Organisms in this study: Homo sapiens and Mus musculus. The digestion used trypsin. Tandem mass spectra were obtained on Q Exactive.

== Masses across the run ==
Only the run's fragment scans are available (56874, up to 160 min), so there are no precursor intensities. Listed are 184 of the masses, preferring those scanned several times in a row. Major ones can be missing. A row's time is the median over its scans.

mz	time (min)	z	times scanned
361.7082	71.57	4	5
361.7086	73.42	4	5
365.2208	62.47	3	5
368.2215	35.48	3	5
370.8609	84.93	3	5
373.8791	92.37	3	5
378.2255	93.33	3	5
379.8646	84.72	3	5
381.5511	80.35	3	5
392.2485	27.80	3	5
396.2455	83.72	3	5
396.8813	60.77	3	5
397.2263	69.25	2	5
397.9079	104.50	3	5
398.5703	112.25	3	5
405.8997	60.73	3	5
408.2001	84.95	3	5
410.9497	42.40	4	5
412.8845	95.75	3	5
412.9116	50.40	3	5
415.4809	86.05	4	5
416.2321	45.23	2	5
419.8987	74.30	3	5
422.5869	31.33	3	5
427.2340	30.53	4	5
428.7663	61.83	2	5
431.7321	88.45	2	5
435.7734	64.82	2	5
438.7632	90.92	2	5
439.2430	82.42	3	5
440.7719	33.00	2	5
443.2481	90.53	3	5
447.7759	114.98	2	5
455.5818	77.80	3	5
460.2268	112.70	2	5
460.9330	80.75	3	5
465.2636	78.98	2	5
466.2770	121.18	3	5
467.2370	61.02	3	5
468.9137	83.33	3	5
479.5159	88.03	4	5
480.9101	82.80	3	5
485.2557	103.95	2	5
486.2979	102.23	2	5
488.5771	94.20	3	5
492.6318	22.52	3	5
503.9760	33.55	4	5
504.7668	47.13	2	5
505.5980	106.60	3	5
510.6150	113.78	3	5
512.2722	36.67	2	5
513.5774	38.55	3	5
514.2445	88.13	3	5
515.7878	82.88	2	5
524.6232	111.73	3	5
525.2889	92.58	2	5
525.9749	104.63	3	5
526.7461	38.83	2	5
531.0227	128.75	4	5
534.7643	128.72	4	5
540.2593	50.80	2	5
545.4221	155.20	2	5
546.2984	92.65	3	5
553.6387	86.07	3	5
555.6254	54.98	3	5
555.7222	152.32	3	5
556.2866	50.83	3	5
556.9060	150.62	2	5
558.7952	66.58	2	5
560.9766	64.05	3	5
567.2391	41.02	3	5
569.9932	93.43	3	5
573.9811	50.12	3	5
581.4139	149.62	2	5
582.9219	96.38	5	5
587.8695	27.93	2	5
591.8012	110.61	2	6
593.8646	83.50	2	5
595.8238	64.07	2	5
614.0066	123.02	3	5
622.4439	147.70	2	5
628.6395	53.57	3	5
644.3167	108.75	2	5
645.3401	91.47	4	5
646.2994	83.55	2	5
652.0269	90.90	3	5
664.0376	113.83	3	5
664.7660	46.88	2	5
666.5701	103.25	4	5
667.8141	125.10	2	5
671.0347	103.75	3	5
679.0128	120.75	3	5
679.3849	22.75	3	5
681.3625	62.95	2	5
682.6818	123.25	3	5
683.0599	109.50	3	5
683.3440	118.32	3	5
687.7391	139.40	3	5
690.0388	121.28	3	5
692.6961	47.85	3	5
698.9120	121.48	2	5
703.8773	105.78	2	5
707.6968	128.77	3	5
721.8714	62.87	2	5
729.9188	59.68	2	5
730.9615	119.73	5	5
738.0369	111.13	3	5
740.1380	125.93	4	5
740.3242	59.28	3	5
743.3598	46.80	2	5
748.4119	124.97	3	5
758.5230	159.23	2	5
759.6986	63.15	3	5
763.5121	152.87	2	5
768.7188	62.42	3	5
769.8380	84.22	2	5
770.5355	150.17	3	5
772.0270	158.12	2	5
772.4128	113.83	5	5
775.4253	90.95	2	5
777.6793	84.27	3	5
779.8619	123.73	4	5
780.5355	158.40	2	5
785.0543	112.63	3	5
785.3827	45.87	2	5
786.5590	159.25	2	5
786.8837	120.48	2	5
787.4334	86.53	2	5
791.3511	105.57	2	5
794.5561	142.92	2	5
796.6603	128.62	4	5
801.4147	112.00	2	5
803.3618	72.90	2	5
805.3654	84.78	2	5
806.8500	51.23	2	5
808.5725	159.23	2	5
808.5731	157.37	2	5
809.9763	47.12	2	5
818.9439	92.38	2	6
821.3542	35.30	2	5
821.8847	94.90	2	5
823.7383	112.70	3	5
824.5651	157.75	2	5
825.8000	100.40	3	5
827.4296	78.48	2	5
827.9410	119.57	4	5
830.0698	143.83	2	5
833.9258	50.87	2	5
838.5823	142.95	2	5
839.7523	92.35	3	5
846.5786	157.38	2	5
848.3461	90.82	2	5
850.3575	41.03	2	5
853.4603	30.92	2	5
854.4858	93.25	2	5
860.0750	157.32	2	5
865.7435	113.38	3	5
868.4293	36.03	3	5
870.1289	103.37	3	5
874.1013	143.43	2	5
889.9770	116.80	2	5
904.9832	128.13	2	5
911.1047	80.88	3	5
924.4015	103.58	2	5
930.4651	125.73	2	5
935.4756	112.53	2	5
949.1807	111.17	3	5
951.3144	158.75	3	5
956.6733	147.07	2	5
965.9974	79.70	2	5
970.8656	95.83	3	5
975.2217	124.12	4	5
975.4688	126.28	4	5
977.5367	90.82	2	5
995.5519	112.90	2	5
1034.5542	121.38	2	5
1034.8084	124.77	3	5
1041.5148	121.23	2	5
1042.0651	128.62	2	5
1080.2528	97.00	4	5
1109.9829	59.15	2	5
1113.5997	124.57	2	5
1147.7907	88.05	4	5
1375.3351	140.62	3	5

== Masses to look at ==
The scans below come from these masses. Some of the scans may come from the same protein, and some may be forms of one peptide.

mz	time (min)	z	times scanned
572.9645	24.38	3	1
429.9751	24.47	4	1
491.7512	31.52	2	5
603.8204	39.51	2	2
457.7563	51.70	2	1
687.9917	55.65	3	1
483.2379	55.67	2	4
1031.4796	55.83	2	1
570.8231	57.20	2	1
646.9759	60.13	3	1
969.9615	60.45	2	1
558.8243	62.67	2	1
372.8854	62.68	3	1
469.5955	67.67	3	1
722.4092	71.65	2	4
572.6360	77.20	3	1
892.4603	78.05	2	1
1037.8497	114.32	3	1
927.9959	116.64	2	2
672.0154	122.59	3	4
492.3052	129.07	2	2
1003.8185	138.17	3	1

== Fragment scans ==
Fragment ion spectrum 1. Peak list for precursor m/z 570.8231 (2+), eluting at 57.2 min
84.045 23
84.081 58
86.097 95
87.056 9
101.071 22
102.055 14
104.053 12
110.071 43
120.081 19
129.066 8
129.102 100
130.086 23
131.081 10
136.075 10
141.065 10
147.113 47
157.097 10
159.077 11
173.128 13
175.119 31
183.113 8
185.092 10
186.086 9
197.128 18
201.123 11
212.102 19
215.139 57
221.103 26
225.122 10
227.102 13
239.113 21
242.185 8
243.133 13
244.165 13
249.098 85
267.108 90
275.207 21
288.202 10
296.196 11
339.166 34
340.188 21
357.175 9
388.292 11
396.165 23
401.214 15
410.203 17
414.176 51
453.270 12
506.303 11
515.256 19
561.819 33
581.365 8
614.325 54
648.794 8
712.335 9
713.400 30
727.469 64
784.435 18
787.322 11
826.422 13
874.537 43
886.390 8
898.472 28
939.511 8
Peaks accounted for: 147.113 (y1 +K) | 275.207 (y2 +K) | 388.292 (y3 +L) | 727.469 (y6 +PEI) | 874.537 (y7 +F) | 506.303 (y8++ +H) | 267.108 (b2 +EH) | 414.176 (b3 +F) | 129.102 (y1-H2O) | 130.086 (y1-NH3) | 249.098 (b2-H2O) | 396.165 (b3-H2O) | 102.055 (a1) | 239.113 (a2) | 561.819 (p-H2O++) | 215.139 (int EI-CO) | 225.122 (int EI-H2O) | 227.102 (int PE) | 242.185 (int LK) | 243.133 (int EI) | 340.188 (int PEI) | 453.270 (int PEIL) | 581.365 (int PEILK) | 84.045 (imm. E-H2O) | 84.081 (imm. K-NH3) | 86.097 (imm. L/I) | 110.071 (imm. H) | 120.081 (imm. F)
Rank 1: EHFPEILKK
Assignment confidence: secure, 99%
Alternative assignments: none

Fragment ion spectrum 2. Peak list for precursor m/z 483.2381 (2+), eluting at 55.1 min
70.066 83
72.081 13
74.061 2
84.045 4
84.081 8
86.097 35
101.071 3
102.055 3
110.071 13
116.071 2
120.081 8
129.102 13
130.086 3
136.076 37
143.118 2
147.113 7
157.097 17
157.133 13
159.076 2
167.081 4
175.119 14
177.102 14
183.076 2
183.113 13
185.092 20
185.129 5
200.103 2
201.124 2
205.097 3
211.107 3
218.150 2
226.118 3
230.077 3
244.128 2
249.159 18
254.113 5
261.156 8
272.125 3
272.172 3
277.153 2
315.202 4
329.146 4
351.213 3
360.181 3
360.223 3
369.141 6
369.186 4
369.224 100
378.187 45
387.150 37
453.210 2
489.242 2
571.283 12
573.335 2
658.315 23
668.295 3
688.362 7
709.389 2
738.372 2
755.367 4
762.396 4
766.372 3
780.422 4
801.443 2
Peaks accounted for: 175.119 (y1 +R) | 272.172 (y2 +P) | 369.224 (y3 +P) | 571.283 (y5 +SD) | 658.315 (y6 +S) | 755.367 (y7 +P) | 378.187 (y7++) | 211.107 (b2 +(-17.03)-QV) | 351.213 (y3-H2O) | 369.186 (y7-H2O++) | 84.045 (a1) | 183.113 (a2) | 157.097 (int PS-CO) | 167.081 (int PS-H2O) | 185.092 (int PS) | 254.113 (int PSS-H2O) | 272.125 (int PSS) | 387.150 (int PSSD) | 70.066 (imm. P) | 72.081 (imm. V) | 101.071 (imm. Q)
Rank 1: (-17.03)-QVPSSDPPR
Assignment confidence: secure, 99%
Alternative assignments: none

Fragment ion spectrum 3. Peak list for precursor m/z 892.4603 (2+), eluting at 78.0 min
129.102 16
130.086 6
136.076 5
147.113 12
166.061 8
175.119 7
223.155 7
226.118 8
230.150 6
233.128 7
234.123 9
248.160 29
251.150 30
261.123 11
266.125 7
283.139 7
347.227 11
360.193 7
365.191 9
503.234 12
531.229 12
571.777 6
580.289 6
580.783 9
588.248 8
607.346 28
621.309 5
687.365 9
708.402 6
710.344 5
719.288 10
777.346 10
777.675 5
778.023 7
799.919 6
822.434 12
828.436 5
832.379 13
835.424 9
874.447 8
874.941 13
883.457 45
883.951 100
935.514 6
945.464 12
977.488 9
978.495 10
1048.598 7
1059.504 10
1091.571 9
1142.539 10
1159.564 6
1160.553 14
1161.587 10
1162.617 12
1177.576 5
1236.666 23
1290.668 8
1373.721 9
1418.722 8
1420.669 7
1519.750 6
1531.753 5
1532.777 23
Peaks accounted for: 147.113 (y1 +K) | 248.160 (y2 +T) | 347.227 (y3 +V) | 607.346 (y5 +PY) | 822.434 (y7 +NT) | 935.514 (y8 +I) | 1048.598 (y9 +L) | 1236.666 (y11 +GM) | 1373.721 (y12 +H) | 687.365 (y12++) | 799.919 (y14++ +PQ) | 828.436 (y15++ +G) | 283.139 (b3 +QGP) | 1177.576 (b11) | 129.102 (y1-H2O) | 130.086 (y1-NH3) | 230.150 (y2-H2O) | 1162.617 (y10-NH3) | 531.229 (b5-NH3) | 588.248 (b6-NH3) | 719.288 (b7-NH3) | 832.379 (b8-NH3) | 945.464 (b9-NH3) | 1059.504 (b10-NH3) | 1159.564 (b11-H2O) | 1160.553 (b11-NH3) | 580.289 (b11-H2O++) | 580.783 (b11-NH3++) | 1420.669 (b13-NH3) | 710.344 (b13-H2O++) | 883.457 (p-H2O++) | 883.951 (p-NH3++) | 226.118 (int PQ) | 233.128 (int PY-CO) | 261.123 (int PY) | 266.125 (int QH) | 360.193 (int PYV) | 136.076 (imm. Y)
Rank 1: QGPQHGMLINTPYVTK
Assignment confidence: secure, 99%
Alternative assignments: none

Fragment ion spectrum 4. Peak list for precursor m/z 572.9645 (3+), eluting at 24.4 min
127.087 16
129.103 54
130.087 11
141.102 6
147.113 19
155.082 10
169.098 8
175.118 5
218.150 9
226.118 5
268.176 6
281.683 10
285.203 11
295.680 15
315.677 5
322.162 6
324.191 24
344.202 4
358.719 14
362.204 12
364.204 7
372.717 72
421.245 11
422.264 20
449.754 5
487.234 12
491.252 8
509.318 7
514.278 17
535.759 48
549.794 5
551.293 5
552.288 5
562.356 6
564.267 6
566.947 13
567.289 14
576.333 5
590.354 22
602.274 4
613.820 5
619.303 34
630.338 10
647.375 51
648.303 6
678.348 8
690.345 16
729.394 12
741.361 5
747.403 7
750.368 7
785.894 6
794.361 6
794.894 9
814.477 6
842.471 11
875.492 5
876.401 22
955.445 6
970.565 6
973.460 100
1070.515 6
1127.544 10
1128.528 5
Peaks accounted for: 147.113 (y1 +K) | 218.150 (y2 +A) | 362.204 (y4 +GS) | 491.252 (y5 +E) | 619.303 (y6 +Q) | 690.345 (y7 +A) | 876.401 (y9 +GE) | 973.460 (y10 +P) | 487.234 (y10++) | 1070.515 (y11 +P) | 535.759 (y11++) | 1127.544 (y12 +G) | 564.267 (y12++) | 794.894 (y16++) | 285.203 (b2 +KR) | 422.264 (b3 +H) | 590.354 (b5 +PA) | 295.680 (b5++) | 647.375 (b6 +G) | 324.191 (b6++) | 372.717 (b7++ +P) | 421.245 (b8++ +P) | 449.754 (b9++ +G) | 514.278 (b10++ +E) | 549.794 (b11++ +A) | 613.820 (b12++ +Q) | 678.348 (b13++ +E) | 750.368 (b15++ +GS) | 785.894 (b16++ +A) | 129.103 (y1-H2O) | 130.087 (y1-NH3) | 602.274 (y6-NH3) | 955.445 (y10-H2O) | 268.176 (b2-NH3) | 315.677 (b6-NH3++) | 364.204 (b7-NH3++) | 741.361 (b15-H2O++) | 562.356 (a5) | 567.289 (p-NH3+++) | 127.087 (int GP-CO) | 141.102 (int PA-CO) | 155.082 (int GP) | 169.098 (int PA) | 226.118 (int PAG)
Rank 1: KRHPAGPPGEAQEGSAK
Assignment confidence: secure, 99%
Alternative assignments: none

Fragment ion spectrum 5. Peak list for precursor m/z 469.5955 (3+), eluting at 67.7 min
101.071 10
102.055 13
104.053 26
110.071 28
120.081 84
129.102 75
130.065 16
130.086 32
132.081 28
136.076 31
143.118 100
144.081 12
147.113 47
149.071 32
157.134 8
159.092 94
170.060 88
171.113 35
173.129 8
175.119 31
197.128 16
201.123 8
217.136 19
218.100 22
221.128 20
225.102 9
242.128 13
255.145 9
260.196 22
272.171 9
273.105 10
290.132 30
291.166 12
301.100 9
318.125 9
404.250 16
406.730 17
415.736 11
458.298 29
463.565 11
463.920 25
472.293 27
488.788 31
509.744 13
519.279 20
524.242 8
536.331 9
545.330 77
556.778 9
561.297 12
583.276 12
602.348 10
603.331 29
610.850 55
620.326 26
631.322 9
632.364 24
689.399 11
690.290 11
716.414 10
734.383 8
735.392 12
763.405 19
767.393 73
Peaks accounted for: 147.113 (y1 +K) | 260.196 (y2 +L) | 458.298 (y4 +PT) | 488.788 (y9++) | 545.330 (y10++ +L) | 610.850 (y11++ +M) | 318.125 (b2 +WM) | 129.102 (y1-H2O) | 130.086 (y1-NH3) | 290.132 (a2) | 463.920 (p-NH3+++) | 104.053 (imm. M) | 110.071 (imm. H) | 159.092 (imm. W)
Rank 1: WMLAGRPHPTLK
Assignment confidence: secure, 99%
Alternative assignments: none

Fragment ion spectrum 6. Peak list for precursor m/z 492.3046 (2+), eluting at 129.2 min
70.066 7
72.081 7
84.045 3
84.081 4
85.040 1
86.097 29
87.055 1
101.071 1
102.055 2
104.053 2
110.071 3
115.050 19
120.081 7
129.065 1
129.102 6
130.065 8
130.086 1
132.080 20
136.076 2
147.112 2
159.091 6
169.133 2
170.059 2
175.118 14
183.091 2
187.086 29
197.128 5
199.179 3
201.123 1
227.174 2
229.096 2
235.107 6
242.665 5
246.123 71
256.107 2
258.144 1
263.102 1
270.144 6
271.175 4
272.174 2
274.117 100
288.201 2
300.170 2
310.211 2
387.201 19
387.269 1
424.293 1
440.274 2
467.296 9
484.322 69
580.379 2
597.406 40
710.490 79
Peaks accounted for: 175.118 (y1 +R) | 288.201 (y2 +I) | 387.269 (y3 +V) | 484.322 (y4 +P) | 242.665 (y4++) | 597.406 (y5 +L) | 710.490 (y6 +L) | 274.117 (b2 +SW) | 387.201 (b3 +L) | 271.175 (y2-NH3) | 467.296 (y4-NH3) | 580.379 (y5-NH3) | 440.274 (y7-NH3++) | 256.107 (b2-H2O) | 246.123 (a2) | 169.133 (int PV-CO) | 197.128 (int PV) | 199.179 (int LL-CO) | 227.174 (int LL) | 272.174 (int WL-CO) | 300.170 (int WL) | 310.211 (int LPV) | 70.066 (imm. P) | 72.081 (imm. V) | 86.097 (imm. L/I) | 159.091 (imm. W)
Rank 1: SWLLPVIR
Assignment confidence: secure, 99%
Alternative assignments: none

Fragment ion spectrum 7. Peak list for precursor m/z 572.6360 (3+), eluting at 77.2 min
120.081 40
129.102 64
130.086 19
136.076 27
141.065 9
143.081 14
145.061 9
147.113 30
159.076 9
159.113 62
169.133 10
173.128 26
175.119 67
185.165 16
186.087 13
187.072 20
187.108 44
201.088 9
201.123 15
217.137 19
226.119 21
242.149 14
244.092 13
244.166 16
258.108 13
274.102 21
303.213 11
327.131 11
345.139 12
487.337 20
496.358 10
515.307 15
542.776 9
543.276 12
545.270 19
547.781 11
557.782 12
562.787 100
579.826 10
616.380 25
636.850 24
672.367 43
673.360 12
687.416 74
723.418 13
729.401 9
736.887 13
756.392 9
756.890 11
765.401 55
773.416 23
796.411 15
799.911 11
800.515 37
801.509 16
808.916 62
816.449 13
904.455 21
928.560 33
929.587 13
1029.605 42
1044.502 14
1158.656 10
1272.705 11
Peaks accounted for: 175.119 (y1 +R) | 303.213 (y2 +K) | 487.337 (y4 +AL) | 616.380 (y5 +E) | 687.416 (y6 +A) | 928.560 (y8 +QI) | 1029.605 (y9 +T) | 515.307 (y9++) | 1158.656 (y10 +E) | 579.826 (y10++) | 1272.705 (y11 +N) | 636.850 (y11++) | 672.367 (y12++ +A) | 736.887 (y13++ +E) | 765.401 (y14++ +G) | 808.916 (y15++ +S) | 187.108 (b2 +VS) | 756.392 (y14-H2O++) | 756.890 (y14-NH3++) | 799.911 (y15-H2O++) | 226.119 (b3-H2O) | 159.113 (a2) | 145.061 (int SG) | 159.076 (int GE-CO) | 186.087 (int AN) | 187.072 (int GE) | 201.088 (int EA) | 242.149 (int QI) | 244.092 (int NE) | 258.108 (int GEA) | 274.102 (int SGE) | 327.131 (int NET-H2O) | 345.139 (int NET)
Rank 1: VSGEANETQIAEALKR
Assignment confidence: secure, 99%
Alternative assignments: none

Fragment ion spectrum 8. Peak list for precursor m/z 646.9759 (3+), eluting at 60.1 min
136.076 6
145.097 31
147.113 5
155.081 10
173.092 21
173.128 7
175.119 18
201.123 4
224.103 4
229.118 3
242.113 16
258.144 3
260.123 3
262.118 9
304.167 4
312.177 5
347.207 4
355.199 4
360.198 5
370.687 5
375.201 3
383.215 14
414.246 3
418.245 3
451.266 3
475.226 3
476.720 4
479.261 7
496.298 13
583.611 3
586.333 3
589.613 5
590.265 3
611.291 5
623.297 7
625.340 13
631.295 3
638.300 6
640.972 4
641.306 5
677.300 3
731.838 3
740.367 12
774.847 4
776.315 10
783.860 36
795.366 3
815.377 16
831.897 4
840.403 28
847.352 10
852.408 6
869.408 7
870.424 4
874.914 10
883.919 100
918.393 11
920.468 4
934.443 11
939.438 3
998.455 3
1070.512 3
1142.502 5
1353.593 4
Peaks accounted for: 175.119 (y1 +R) | 312.177 (y2 +H) | 383.215 (y3 +A) | 496.298 (y4 +L) | 625.340 (y5 +E) | 740.367 (y6 +D) | 370.687 (y6++) | 869.408 (y7 +E) | 998.455 (y8 +E) | 1353.593 (y11 +PEE) | 677.300 (y11++) | 783.860 (y13++ +GR) | 840.403 (y14++ +L) | 883.919 (y15++ +S) | 589.613 (y15+++) | 934.443 (y16++ +T) | 623.297 (y16+++) | 173.092 (b2 +AT) | 260.123 (b3 +S) | 586.333 (b6 +LGR) | 1070.512 (b10) | 304.167 (y5-H2O++) | 831.897 (y14-NH3++) | 874.914 (y15-H2O++) | 155.081 (b2-H2O) | 242.113 (b3-H2O) | 355.199 (b4-H2O) | 145.097 (a2) | 640.972 (p-H2O+++) | 641.306 (p-NH3+++) | 173.128 (int SL-CO) | 201.123 (int SL) | 258.144 (int SLG) | 414.246 (int SLGR)
Rank 1: ATSLGRPEEEEDELAHR
Assignment confidence: secure, 99%
Alternative assignments: none

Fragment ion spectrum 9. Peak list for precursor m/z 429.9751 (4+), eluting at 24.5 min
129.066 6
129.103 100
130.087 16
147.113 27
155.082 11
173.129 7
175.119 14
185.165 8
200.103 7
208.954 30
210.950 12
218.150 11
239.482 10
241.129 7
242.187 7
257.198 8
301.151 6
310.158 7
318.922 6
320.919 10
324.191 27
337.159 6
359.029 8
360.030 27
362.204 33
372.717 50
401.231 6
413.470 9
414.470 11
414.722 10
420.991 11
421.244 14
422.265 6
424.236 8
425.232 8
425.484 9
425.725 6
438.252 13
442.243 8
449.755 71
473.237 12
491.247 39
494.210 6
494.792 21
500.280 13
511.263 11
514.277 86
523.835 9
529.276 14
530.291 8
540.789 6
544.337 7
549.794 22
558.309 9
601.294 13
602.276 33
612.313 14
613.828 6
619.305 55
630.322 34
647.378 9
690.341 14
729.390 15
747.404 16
The same neutral mass as scan 4, at another charge and at about the same time. Recurring here: scan 4's b11++, b12++, y1, y2, y4, y5, y6 and y7.
Peaks accounted for: 147.113 (y1 +K) | 218.150 (y2 +A) | 362.204 (y4 +GS) | 491.247 (y5 +E) | 619.305 (y6 +Q) | 310.158 (y6++) | 690.341 (y7 +A) | 422.265 (b3 +KRH) | 647.378 (b6 +PAG) | 324.191 (b6++) | 372.717 (b7++ +P) | 421.244 (b8++ +P) | 449.755 (b9++ +G) | 514.277 (b10++ +E) | 549.794 (b11++ +A) | 613.828 (b12++ +Q) | 129.103 (y1-H2O) | 130.087 (y1-NH3) | 473.237 (y5-H2O) | 601.294 (y6-H2O) | 602.276 (y6-NH3) | 301.151 (y6-H2O++) | 337.159 (y7-NH3++) | 540.789 (b11-H2O++) | 129.066 (int AG) | 155.082 (int GP) | 200.103 (int AQ)
Rank 1: KRHPAGPPGEAQEGSAK
Assignment confidence: secure, 99%
Alternative assignments: none

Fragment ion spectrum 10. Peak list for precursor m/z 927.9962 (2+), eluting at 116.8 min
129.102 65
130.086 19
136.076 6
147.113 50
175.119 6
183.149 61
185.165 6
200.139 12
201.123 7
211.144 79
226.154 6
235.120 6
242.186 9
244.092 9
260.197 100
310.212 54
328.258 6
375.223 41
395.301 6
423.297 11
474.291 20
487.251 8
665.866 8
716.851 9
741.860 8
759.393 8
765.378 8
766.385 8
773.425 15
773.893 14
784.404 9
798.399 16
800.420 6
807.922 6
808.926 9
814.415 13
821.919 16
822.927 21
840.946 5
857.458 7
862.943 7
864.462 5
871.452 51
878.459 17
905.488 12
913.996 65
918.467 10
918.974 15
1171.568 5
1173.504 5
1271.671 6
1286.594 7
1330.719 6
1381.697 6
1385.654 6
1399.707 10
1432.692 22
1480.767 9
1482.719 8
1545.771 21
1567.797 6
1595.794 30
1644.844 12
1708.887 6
Peaks accounted for: nothing assigned
Rank 1: no reliable match

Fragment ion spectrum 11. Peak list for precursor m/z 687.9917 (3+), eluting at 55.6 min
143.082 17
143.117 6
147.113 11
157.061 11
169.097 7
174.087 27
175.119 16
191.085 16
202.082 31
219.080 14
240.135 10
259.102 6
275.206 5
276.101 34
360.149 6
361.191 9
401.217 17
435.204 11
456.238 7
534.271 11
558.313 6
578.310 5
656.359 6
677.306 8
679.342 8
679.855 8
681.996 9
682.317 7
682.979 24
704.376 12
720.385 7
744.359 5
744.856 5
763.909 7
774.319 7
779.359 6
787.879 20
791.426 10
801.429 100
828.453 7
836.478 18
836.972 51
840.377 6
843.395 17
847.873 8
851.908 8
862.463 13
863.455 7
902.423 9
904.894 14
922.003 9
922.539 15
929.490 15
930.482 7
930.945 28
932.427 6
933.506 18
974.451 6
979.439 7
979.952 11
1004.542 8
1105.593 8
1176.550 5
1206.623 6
Peaks accounted for: 175.119 (y1 +R) | 435.204 (y3 +ME) | 534.271 (y4 +V) | 704.376 (y6 +GL) | 801.429 (y7 +P) | 401.217 (y7++) | 929.490 (y8 +Q) | 744.359 (y13++) | 787.879 (y14++ +S) | 851.908 (y15++ +Q) | 902.423 (y16++ +T) | 930.945 (y17++ +G) | 974.451 (y18++ +S) | 202.082 (b2 +NS) | 259.102 (b3 +G) | 360.149 (b4 +T) | 456.238 (y8-H2O++) | 779.359 (y14-NH3++) | 843.395 (y15-NH3++) | 174.087 (a2) | 681.996 (p-H2O+++) | 682.317 (p-NH3+++) | 744.856 (y13++ M+1)
Rank 1: NSGTQSDGEEKQPGLVMER
Assignment confidence: secure, 99%
Alternative assignments: none

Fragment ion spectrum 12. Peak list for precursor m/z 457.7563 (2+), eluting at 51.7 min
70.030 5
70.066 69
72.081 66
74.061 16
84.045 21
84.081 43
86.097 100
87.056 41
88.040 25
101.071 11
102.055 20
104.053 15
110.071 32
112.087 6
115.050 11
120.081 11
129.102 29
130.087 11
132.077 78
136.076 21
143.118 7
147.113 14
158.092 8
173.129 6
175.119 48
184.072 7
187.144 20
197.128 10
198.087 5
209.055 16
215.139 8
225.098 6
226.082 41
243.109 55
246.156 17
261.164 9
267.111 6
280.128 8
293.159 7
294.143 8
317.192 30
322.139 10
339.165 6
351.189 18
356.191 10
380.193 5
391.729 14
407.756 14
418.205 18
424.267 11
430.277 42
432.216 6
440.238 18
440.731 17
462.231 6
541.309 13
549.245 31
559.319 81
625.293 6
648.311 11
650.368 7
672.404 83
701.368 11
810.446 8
Peaks accounted for: 175.119 (y1 +R) | 246.156 (y2 +A) | 317.192 (y3 +A) | 430.277 (y4 +L) | 559.319 (y5 +E) | 672.404 (y6 +L) | 243.109 (b2 +NQ) | 356.191 (b3 +L) | 158.092 (y1-NH3) | 541.309 (y5-H2O) | 391.729 (y7-H2O++) | 225.098 (b2-H2O) | 226.082 (b2-NH3) | 339.165 (b3-NH3) | 87.056 (a1) | 84.045 (imm. E-H2O) | 86.097 (imm. L/I) | 101.071 (imm. Q) | 102.055 (imm. E) | 112.087 (imm. R-NH3)
Rank 1: NQLELAAR
Assignment confidence: secure, 99%
Alternative assignments: none

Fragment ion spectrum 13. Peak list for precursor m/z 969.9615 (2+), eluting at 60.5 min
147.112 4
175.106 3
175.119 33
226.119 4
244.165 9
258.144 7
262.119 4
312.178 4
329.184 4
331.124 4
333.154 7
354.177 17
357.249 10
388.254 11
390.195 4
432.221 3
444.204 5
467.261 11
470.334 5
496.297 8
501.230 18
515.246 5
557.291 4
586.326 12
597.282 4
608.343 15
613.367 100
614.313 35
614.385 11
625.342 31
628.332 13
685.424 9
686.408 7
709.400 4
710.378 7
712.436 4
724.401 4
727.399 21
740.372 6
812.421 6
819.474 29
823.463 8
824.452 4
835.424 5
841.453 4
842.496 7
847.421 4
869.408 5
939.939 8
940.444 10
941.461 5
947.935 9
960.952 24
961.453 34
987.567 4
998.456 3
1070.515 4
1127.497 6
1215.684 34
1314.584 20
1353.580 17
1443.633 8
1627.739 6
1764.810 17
Same neutral mass as scan 8, in a different charge state and at about the same time. Shared peaks include that scan's y1, y2, y4, y5, y6, y7, y8 and y11.
Peaks accounted for: 175.119 (y1 +R) | 312.178 (y2 +H) | 496.297 (y4 +LA) | 625.342 (y5 +E) | 740.372 (y6 +D) | 869.408 (y7 +E) | 998.456 (y8 +E) | 1127.497 (y9 +E) | 1353.580 (y11 +PE) | 586.326 (b6) | 812.421 (b8 +PE) | 941.461 (b9 +E) | 1070.515 (b10 +E) | 1314.584 (b12 +ED) | 1443.633 (b13 +E) | 1627.739 (b15 +LA) | 1764.810 (b16 +H) | 960.952 (p-H2O++) | 961.453 (p-NH3++) | 258.144 (int SLG)
Rank 1: ATSLGRPEEEEDELAHR
Assignment confidence: secure, 99%
Alternative assignments: none

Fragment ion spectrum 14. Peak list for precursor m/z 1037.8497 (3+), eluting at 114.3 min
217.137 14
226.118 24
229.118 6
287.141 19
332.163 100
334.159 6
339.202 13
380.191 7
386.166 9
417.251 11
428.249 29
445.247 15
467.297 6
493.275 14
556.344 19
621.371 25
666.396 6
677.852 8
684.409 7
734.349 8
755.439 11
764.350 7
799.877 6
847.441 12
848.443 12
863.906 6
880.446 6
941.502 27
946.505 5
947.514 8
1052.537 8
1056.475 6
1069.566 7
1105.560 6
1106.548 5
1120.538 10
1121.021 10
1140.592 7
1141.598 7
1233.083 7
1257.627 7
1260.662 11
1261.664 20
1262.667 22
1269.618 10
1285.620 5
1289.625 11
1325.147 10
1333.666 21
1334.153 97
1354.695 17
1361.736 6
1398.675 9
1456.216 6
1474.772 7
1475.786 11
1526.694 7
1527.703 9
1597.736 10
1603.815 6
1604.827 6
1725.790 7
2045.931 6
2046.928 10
Peaks accounted for: 428.249 (y4) | 556.344 (y5 +K) | 684.409 (y6 +Q) | 755.439 (y7 +A) | 941.502 (y9 +GE) | 1069.566 (y10 +Q) | 1140.592 (y11 +A) | 1269.618 (y12 +E) | 1398.675 (y13 +E) | 2045.931 (y18) | 1333.666 (y24++) | 332.163 (b3 +TVM) | 445.247 (b4 +I) | 1052.537 (y10-NH3) | 1325.147 (y24-NH3++) | 417.251 (a4) | 339.202 (int PQL) | 380.191 (int PGPQ) | 386.166 (int EAQG) | 467.297 (int PQLK) | 493.275 (int PGPQL) | 621.371 (int PGPQLK) | 1141.598 (y11 M+1) | 2046.928 (y18 M+1)
Rank 1: TVMIPGPQLKPEEEYEEAQGEAQKPQLA picked at isotope +1
Assignment confidence: uncertain, 50%
Alternative assignments: TVMIPGPQ(+0.98)LKPEEEYEEAQGEAQKPQLA, outside chance, 35%; something else, outside chance, 15%
The 1 Da shift has two readings: isotope or deamidation.

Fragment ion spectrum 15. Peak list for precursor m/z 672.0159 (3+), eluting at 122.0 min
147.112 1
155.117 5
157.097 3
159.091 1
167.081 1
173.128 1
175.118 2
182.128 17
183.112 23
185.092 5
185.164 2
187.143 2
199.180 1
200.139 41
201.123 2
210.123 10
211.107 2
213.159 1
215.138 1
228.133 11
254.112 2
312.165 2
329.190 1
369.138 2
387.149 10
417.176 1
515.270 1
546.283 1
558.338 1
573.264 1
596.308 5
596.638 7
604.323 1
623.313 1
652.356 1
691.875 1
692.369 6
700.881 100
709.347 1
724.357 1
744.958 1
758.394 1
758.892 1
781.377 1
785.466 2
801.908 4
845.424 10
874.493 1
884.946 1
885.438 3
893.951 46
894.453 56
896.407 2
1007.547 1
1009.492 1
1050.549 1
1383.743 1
Peaks accounted for: 175.118 (y1 +R) | 329.190 (y3 +GP) | 515.270 (y4 +W) | 1050.549 (y8) | 652.356 (y10++ +PR) | 700.881 (y11++ +P) | 758.394 (y12++ +D) | 801.908 (y13++ +S) | 845.424 (y14++ +S) | 893.951 (y15++ +P) | 228.133 (b2 +QV) | 312.165 (y3-NH3) | 692.369 (y11-NH3++) | 884.946 (y15-H2O++) | 885.438 (y15-NH3++) | 210.123 (b2-H2O) | 211.107 (b2-NH3) | 200.139 (a2) | 157.097 (int PS-CO) | 167.081 (int PS-H2O) | 185.092 (int PS) | 387.149 (int PSSD) | 159.091 (imm. W) | 758.892 (y12++ M+1) | 894.453 (y15++ M+1)
Rank 1: QVPSSDPPRFQFLWGPR
Assignment confidence: secure, 99%
Alternative assignments: none

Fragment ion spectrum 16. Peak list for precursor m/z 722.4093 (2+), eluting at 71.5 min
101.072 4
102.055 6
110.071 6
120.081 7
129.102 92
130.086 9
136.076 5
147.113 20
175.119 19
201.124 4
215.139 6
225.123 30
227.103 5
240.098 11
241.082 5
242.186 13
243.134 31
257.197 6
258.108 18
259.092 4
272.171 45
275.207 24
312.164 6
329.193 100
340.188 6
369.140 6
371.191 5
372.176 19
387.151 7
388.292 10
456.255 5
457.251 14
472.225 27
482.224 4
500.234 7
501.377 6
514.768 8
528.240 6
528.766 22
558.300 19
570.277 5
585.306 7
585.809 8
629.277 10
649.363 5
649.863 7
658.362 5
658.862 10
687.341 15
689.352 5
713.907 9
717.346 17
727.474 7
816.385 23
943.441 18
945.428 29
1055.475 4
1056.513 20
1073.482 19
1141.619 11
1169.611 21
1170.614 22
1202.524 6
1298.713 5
Compared with scan 1, this peptide measures about 303.17 Da heavier. Recurring here: that scan's y1, y2, y3 and y6. Moved by the same mass: scan 1's b2 to 570.277 (b4 here), b3 to 717.346 (b5 here).
Peaks accounted for: 147.113 (y1 +K) | 275.207 (y2 +K) | 388.292 (y3 +L) | 501.377 (y4 +I) | 727.474 (y6 +PE) | 570.277 (b4) | 717.346 (b5 +F) | 943.441 (b7 +PE) | 472.225 (b7++) | 528.766 (b8++ +I) | 1169.611 (b9 +L) | 585.306 (b9++) | 649.363 (b10++ +K) | 129.102 (y1-H2O) | 130.086 (y1-NH3) | 257.197 (y2-H2O) | 689.352 (a5) | 1141.619 (a9) | 340.188 (int PEI) | 102.055 (imm. E) | 110.071 (imm. H) | 120.081 (imm. F) | 585.809 (b9++ M+1) | 649.863 (b10++ M+1) | 1170.614 (b9 M+1)
Rank 1: FREHFPEILKK
Assignment confidence: secure, 99%
Alternative assignments: none

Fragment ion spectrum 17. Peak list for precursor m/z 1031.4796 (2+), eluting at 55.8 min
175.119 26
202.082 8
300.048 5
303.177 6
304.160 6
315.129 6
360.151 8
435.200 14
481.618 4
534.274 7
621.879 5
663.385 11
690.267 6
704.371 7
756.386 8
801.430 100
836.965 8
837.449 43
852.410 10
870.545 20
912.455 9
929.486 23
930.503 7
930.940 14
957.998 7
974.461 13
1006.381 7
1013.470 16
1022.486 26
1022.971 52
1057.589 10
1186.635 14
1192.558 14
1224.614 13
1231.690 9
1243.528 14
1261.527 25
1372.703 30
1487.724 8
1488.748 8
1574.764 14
The same neutral mass as scan 11, at another charge and at about the same time. Shared peaks include scan 11's y1, y3, y4, y6, y7, y8, y17++ and y18++.
Peaks accounted for: 175.119 (y1 +R) | 304.160 (y2 +E) | 435.200 (y3 +M) | 534.274 (y4 +V) | 704.371 (y6 +GL) | 801.430 (y7 +P) | 929.486 (y8 +Q) | 1057.589 (y9 +K) | 1186.635 (y10 +E) | 1372.703 (y12 +GE) | 1487.724 (y13 +D) | 1574.764 (y14 +S) | 930.940 (y17++ +GTQ) | 974.461 (y18++ +S) | 202.082 (b2 +NS) | 360.151 (b4 +GT) | 690.267 (b7 +QSD) | 1261.527 (b12) | 912.455 (y8-NH3) | 1243.528 (b12-H2O) | 1022.486 (p-H2O++) | 1022.971 (p-NH3++)
Rank 1: NSGTQSDGEEKQPGLVMER
Assignment confidence: secure, 99%
Alternative assignments: none

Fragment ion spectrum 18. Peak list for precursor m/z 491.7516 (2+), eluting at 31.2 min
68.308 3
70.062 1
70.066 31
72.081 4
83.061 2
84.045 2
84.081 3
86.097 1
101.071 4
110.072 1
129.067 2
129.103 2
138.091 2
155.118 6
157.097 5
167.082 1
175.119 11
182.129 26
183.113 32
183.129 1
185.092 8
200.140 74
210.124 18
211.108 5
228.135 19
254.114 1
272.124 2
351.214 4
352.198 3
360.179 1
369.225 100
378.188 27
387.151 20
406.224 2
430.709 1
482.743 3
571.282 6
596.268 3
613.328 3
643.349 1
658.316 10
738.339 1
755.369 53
Relative to scan 2, this peptide measures about 17.03 Da heavier. The peaks in common include scan 2's y1, y3, y5, y6, y7 and y7++. Shifted by that mass: that scan's b2 to 228.135.
Peaks accounted for: 175.119 (y1 +R) | 369.225 (y3 +PP) | 571.282 (y5 +SD) | 658.316 (y6 +S) | 755.369 (y7 +P) | 378.188 (y7++) | 228.135 (b2 +QV) | 351.214 (y3-H2O) | 352.198 (y3-NH3) | 738.339 (y7-NH3) | 210.124 (b2-H2O) | 211.108 (b2-NH3) | 596.268 (b6-H2O) | 101.071 (a1) | 200.140 (a2) | 482.743 (p-H2O++) | 157.097 (int PS-CO) | 167.082 (int PS-H2O) | 185.092 (int PS) | 254.114 (int PSS-H2O) | 272.124 (int PSS) | 387.151 (int PSSD) | 70.066 (imm. P) | 72.081 (imm. V) | 84.045 (imm. Q-NH3)
Rank 1: QVPSSDPPR
Assignment confidence: secure, 99%
Alternative assignments: none

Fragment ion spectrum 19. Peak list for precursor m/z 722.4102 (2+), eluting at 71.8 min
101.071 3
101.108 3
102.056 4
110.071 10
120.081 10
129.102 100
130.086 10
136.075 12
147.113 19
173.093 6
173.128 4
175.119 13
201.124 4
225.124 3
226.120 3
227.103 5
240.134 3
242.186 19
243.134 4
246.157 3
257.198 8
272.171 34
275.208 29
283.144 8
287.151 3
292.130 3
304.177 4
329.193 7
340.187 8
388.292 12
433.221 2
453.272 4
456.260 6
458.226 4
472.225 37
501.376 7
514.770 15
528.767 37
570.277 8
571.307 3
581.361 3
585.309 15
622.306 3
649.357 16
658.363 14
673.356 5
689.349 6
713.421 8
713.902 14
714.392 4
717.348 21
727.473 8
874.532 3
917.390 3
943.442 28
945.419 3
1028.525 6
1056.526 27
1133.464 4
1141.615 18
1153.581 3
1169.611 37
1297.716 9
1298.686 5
Same precursor as scan 16 and at about the same time. Shared peaks include scan 16's b9, b9++, b10++, y1, y2, y3, y4 and y6.
Peaks accounted for: 147.113 (y1 +K) | 275.208 (y2 +K) | 388.292 (y3 +L) | 501.376 (y4 +I) | 727.473 (y6 +PE) | 874.532 (y7 +F) | 304.177 (b2 +FR) | 433.221 (b3 +E) | 570.277 (b4 +H) | 717.348 (b5 +F) | 943.442 (b7 +PE) | 472.225 (b7++) | 1056.526 (b8 +I) | 528.767 (b8++) | 1169.611 (b9 +L) | 585.309 (b9++) | 1297.716 (b10 +K) | 649.357 (b10++) | 129.102 (y1-H2O) | 130.086 (y1-NH3) | 257.198 (y2-H2O) | 287.151 (b2-NH3) | 689.349 (a5) | 1028.525 (a8) | 1141.615 (a9) | 713.902 (p-NH3++) | 225.124 (int EI-H2O) | 227.103 (int PE) | 242.186 (int LK) | 243.134 (int EI) | 340.187 (int PEI) | 453.272 (int PEIL) | 101.108 (imm. K) | 102.056 (imm. E) | 110.071 (imm. H) | 120.081 (imm. F)
Rank 1: FREHFPEILKK
Assignment confidence: secure, 99%
Alternative assignments: none

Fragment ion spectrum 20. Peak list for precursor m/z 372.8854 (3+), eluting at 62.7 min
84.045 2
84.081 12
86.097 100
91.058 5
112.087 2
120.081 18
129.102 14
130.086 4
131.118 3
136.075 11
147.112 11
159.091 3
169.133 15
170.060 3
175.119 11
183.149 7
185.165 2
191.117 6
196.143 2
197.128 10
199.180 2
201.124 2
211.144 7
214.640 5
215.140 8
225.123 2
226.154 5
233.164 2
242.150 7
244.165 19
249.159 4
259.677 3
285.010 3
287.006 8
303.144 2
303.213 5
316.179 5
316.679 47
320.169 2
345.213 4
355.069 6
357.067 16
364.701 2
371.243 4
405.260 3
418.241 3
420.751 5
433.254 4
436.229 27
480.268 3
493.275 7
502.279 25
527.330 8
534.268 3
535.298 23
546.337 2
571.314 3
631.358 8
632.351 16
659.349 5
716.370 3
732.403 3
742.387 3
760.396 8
Peaks accounted for: 147.112 (y1 +K) | 244.165 (y2 +P) | 345.213 (y3 +T) | 571.314 (y5 +PE) | 420.751 (y7++ +RL) | 502.279 (y8++ +Y) | 433.254 (b3 +LYR) | 546.337 (b4 +L) | 129.102 (y1-H2O) | 130.086 (y1-NH3) | 226.154 (y2-H2O) | 493.275 (y8-H2O++) | 249.159 (a2) | 405.260 (a3) | 84.045 (imm. E-H2O) | 84.081 (imm. K-NH3) | 86.097 (imm. L/I) | 112.087 (imm. R-NH3) | 136.075 (imm. Y)
Rank 1: LYRLPETPK
Assignment confidence: secure, 99%
Alternative assignments: none

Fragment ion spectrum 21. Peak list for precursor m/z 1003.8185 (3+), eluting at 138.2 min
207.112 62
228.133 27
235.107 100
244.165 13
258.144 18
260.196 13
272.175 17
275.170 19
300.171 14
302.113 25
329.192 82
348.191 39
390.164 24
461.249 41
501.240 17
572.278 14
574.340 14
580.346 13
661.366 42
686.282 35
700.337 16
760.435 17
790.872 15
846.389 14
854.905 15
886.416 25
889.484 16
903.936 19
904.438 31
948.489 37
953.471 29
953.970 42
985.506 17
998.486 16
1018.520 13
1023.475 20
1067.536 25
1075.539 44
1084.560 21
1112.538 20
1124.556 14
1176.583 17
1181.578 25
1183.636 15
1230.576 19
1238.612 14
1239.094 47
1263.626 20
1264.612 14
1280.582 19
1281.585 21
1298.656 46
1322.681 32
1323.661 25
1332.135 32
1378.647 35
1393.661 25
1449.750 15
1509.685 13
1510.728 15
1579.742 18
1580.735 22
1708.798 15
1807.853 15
Peaks accounted for: 272.175 (y2 +PR) | 329.192 (y3 +G) | 501.240 (y5 +GD) | 572.278 (y6 +A) | 700.337 (y7 +Q) | 886.416 (y8 +W) | 1023.475 (y9 +H) | 1280.582 (y11 +EQ) | 1393.661 (y12 +L) | 1579.742 (y13 +W) | 903.936 (y15++ +VQ) | 953.471 (y16++ +V) | 235.107 (b2 +AY) | 348.191 (b3 +L) | 1332.135 (b22-H2O++) | 207.112 (a2) | 904.438 (y15++ M+1) | 953.970 (y16++ M+1) | 1281.585 (y11 M+1) | 1580.735 (y13 M+1)
Rank 1: AYLWDNNQVVVQWLEQHWQAGDGPR
Assignment confidence: secure, 99%
Alternative assignments: none
Probable co-eluting peptide: LGVGTGISNGEVVDWM(+15.99)DSTGEEVSLWQK, charge 3, m/z 1003.81; its peaks: 275.170 (y2) | 461.249 (y3) | 661.366 (y5) | 760.435 (y6) | 889.484 (y7) | 1018.520 (y8) | 1075.539 (y9) | 1084.560 (b12) | 1176.583 (y10) | 1183.636 (b13) | 1263.626 (y11) | 1298.656 (b14) | 1378.647 (y12)

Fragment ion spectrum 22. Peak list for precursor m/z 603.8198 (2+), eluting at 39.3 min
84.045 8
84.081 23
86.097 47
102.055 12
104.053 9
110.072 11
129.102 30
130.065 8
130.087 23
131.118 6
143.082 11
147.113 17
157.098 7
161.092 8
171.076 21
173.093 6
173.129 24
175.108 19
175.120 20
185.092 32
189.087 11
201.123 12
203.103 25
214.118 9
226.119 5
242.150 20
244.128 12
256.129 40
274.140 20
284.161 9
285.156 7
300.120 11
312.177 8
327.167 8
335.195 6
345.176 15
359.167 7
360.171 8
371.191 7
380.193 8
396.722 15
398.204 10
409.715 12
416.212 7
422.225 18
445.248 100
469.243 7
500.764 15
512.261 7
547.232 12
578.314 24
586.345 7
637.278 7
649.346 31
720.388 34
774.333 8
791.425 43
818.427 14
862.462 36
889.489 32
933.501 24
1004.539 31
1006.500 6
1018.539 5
Peaks accounted for: 147.113 (y1 +K) | 335.195 (y3 +ST) | 422.225 (y4 +S) | 578.314 (y6 +GV) | 649.346 (y7 +A) | 720.388 (y8 +A) | 791.425 (y9 +A) | 862.462 (y10 +A) | 933.501 (y11 +A) | 1004.539 (y12 +A) | 203.103 (b2 +TT) | 274.140 (b3 +A) | 345.176 (b4 +A) | 416.212 (b5 +A) | 129.102 (y1-H2O) | 130.087 (y1-NH3) | 185.092 (b2-H2O) | 256.129 (b3-H2O) | 327.167 (b4-H2O) | 398.204 (b5-H2O) | 469.243 (b6-H2O) | 175.108 (a2) | 143.082 (int AA) | 157.098 (int GV) | 161.092 (int ST-CO) | 171.076 (int ST-H2O) | 173.093 (int TA) | 189.087 (int ST) | 214.118 (int AAA) | 226.119 (int TAA-H2O) | 244.128 (int TAA) | 285.156 (int AAAA) | 84.081 (imm. K-NH3)
Rank 1: TTAAAAAAGVSSTK
Assignment confidence: secure, 99%
Alternative assignments: none

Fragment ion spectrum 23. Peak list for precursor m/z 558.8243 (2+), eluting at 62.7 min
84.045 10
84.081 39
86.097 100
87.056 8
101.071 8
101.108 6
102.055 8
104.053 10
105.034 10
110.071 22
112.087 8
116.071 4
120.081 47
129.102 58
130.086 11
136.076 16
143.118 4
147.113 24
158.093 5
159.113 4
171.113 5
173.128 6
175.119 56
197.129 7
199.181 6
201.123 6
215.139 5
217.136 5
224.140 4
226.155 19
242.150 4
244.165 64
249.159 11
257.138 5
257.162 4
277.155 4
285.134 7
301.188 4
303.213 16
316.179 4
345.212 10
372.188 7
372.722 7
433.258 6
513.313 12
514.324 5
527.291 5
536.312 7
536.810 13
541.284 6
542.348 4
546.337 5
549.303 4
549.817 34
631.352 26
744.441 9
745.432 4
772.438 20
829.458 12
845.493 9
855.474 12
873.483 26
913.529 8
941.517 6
The same neutral mass as scan 20, in a different charge state and at about the same time. Recurring here: that scan's b3, b4, y1, y2 and y3.
Peaks accounted for: 147.113 (y1 +K) | 244.165 (y2 +P) | 345.212 (y3 +T) | 277.155 (b2 +LY) | 433.258 (b3 +R) | 546.337 (b4 +L) | 772.438 (b6 +PE) | 873.483 (b7 +T) | 129.102 (y1-H2O) | 130.086 (y1-NH3) | 226.155 (y2-H2O) | 855.474 (b7-H2O) | 249.159 (a2) | 744.441 (a6) | 845.493 (a7) | 549.817 (p-H2O++) | 84.045 (imm. E-H2O) | 84.081 (imm. K-NH3) | 86.097 (imm. L/I) | 101.108 (imm. K) | 102.055 (imm. E) | 112.087 (imm. R-NH3) | 136.076 (imm. Y)
Rank 1: LYRLPETPK
Assignment confidence: secure, 99%
Alternative assignments: none

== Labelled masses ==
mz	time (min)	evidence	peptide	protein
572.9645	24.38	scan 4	KRHPAGPPGEAQEGSAK	LLGL2
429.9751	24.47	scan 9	KRHPAGPPGEAQEGSAK	LLGL2
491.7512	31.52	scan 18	QVPSSDPPR	MAGEB2 (or a close relative)
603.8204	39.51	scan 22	TTAAAAAAGVSSTK	MAGEB2
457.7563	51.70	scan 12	NQLELAAR	OXA1L
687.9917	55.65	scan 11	NSGTQSDGEEKQPGLVMER	LLGL2
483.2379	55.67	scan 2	(-17.03)-QVPSSDPPR	MAGEB2 (or a close relative)
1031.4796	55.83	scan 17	NSGTQSDGEEKQPGLVMER	LLGL2
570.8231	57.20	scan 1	EHFPEILKK	MAGEB2
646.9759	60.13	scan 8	ATSLGRPEEEEDELAHR	CPOX
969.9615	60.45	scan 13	ATSLGRPEEEEDELAHR	CPOX
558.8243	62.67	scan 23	LYRLPETPK	NMT1
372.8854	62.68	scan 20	LYRLPETPK	NMT1
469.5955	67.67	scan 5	WMLAGRPHPTLK	ACACB
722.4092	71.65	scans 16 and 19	FREHFPEILKK	MAGEB2
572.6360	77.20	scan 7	VSGEANETQIAEALKR	ZYG11B
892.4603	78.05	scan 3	QGPQHGMLINTPYVTK	ACACB
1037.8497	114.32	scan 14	TVMIPGPQLKPEEEYEEAQGEAQKPQLA picked at isotope +1 (uncertain)	MRPL45
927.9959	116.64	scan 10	unknown	-
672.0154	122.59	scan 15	QVPSSDPPRFQFLWGPR	MAGEB2
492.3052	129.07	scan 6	SWLLPVIR	RRP12
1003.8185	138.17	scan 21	AYLWDNNQVVVQWLEQHWQAGDGPR	ACACB

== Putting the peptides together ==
- Scans 1, 2, 15, 16, 18, 19 and 22: 5 peptides of Melanoma-associated antigen B2 (MAGEB2, O15479). These scans cover residues 67-80, 145-155 and 262-278 of its 319 residues. 1 of the peptides could also come from a close relative.
- Scans 3, 5 and 21: 3 peptides of Acetyl-CoA carboxylase 2 (ACACB, O00763). These scans cover residues 1684-1699, 2047-2058 and 2372-2396 of its 2458 residues.
- Scans 4, 9, 11 and 17: 2 peptides of LLGL scribble cell polarity complex component 2 (LLGL2, Q6P1M3). These scans cover residues 666-682 and 960-978 of its 1020 residues.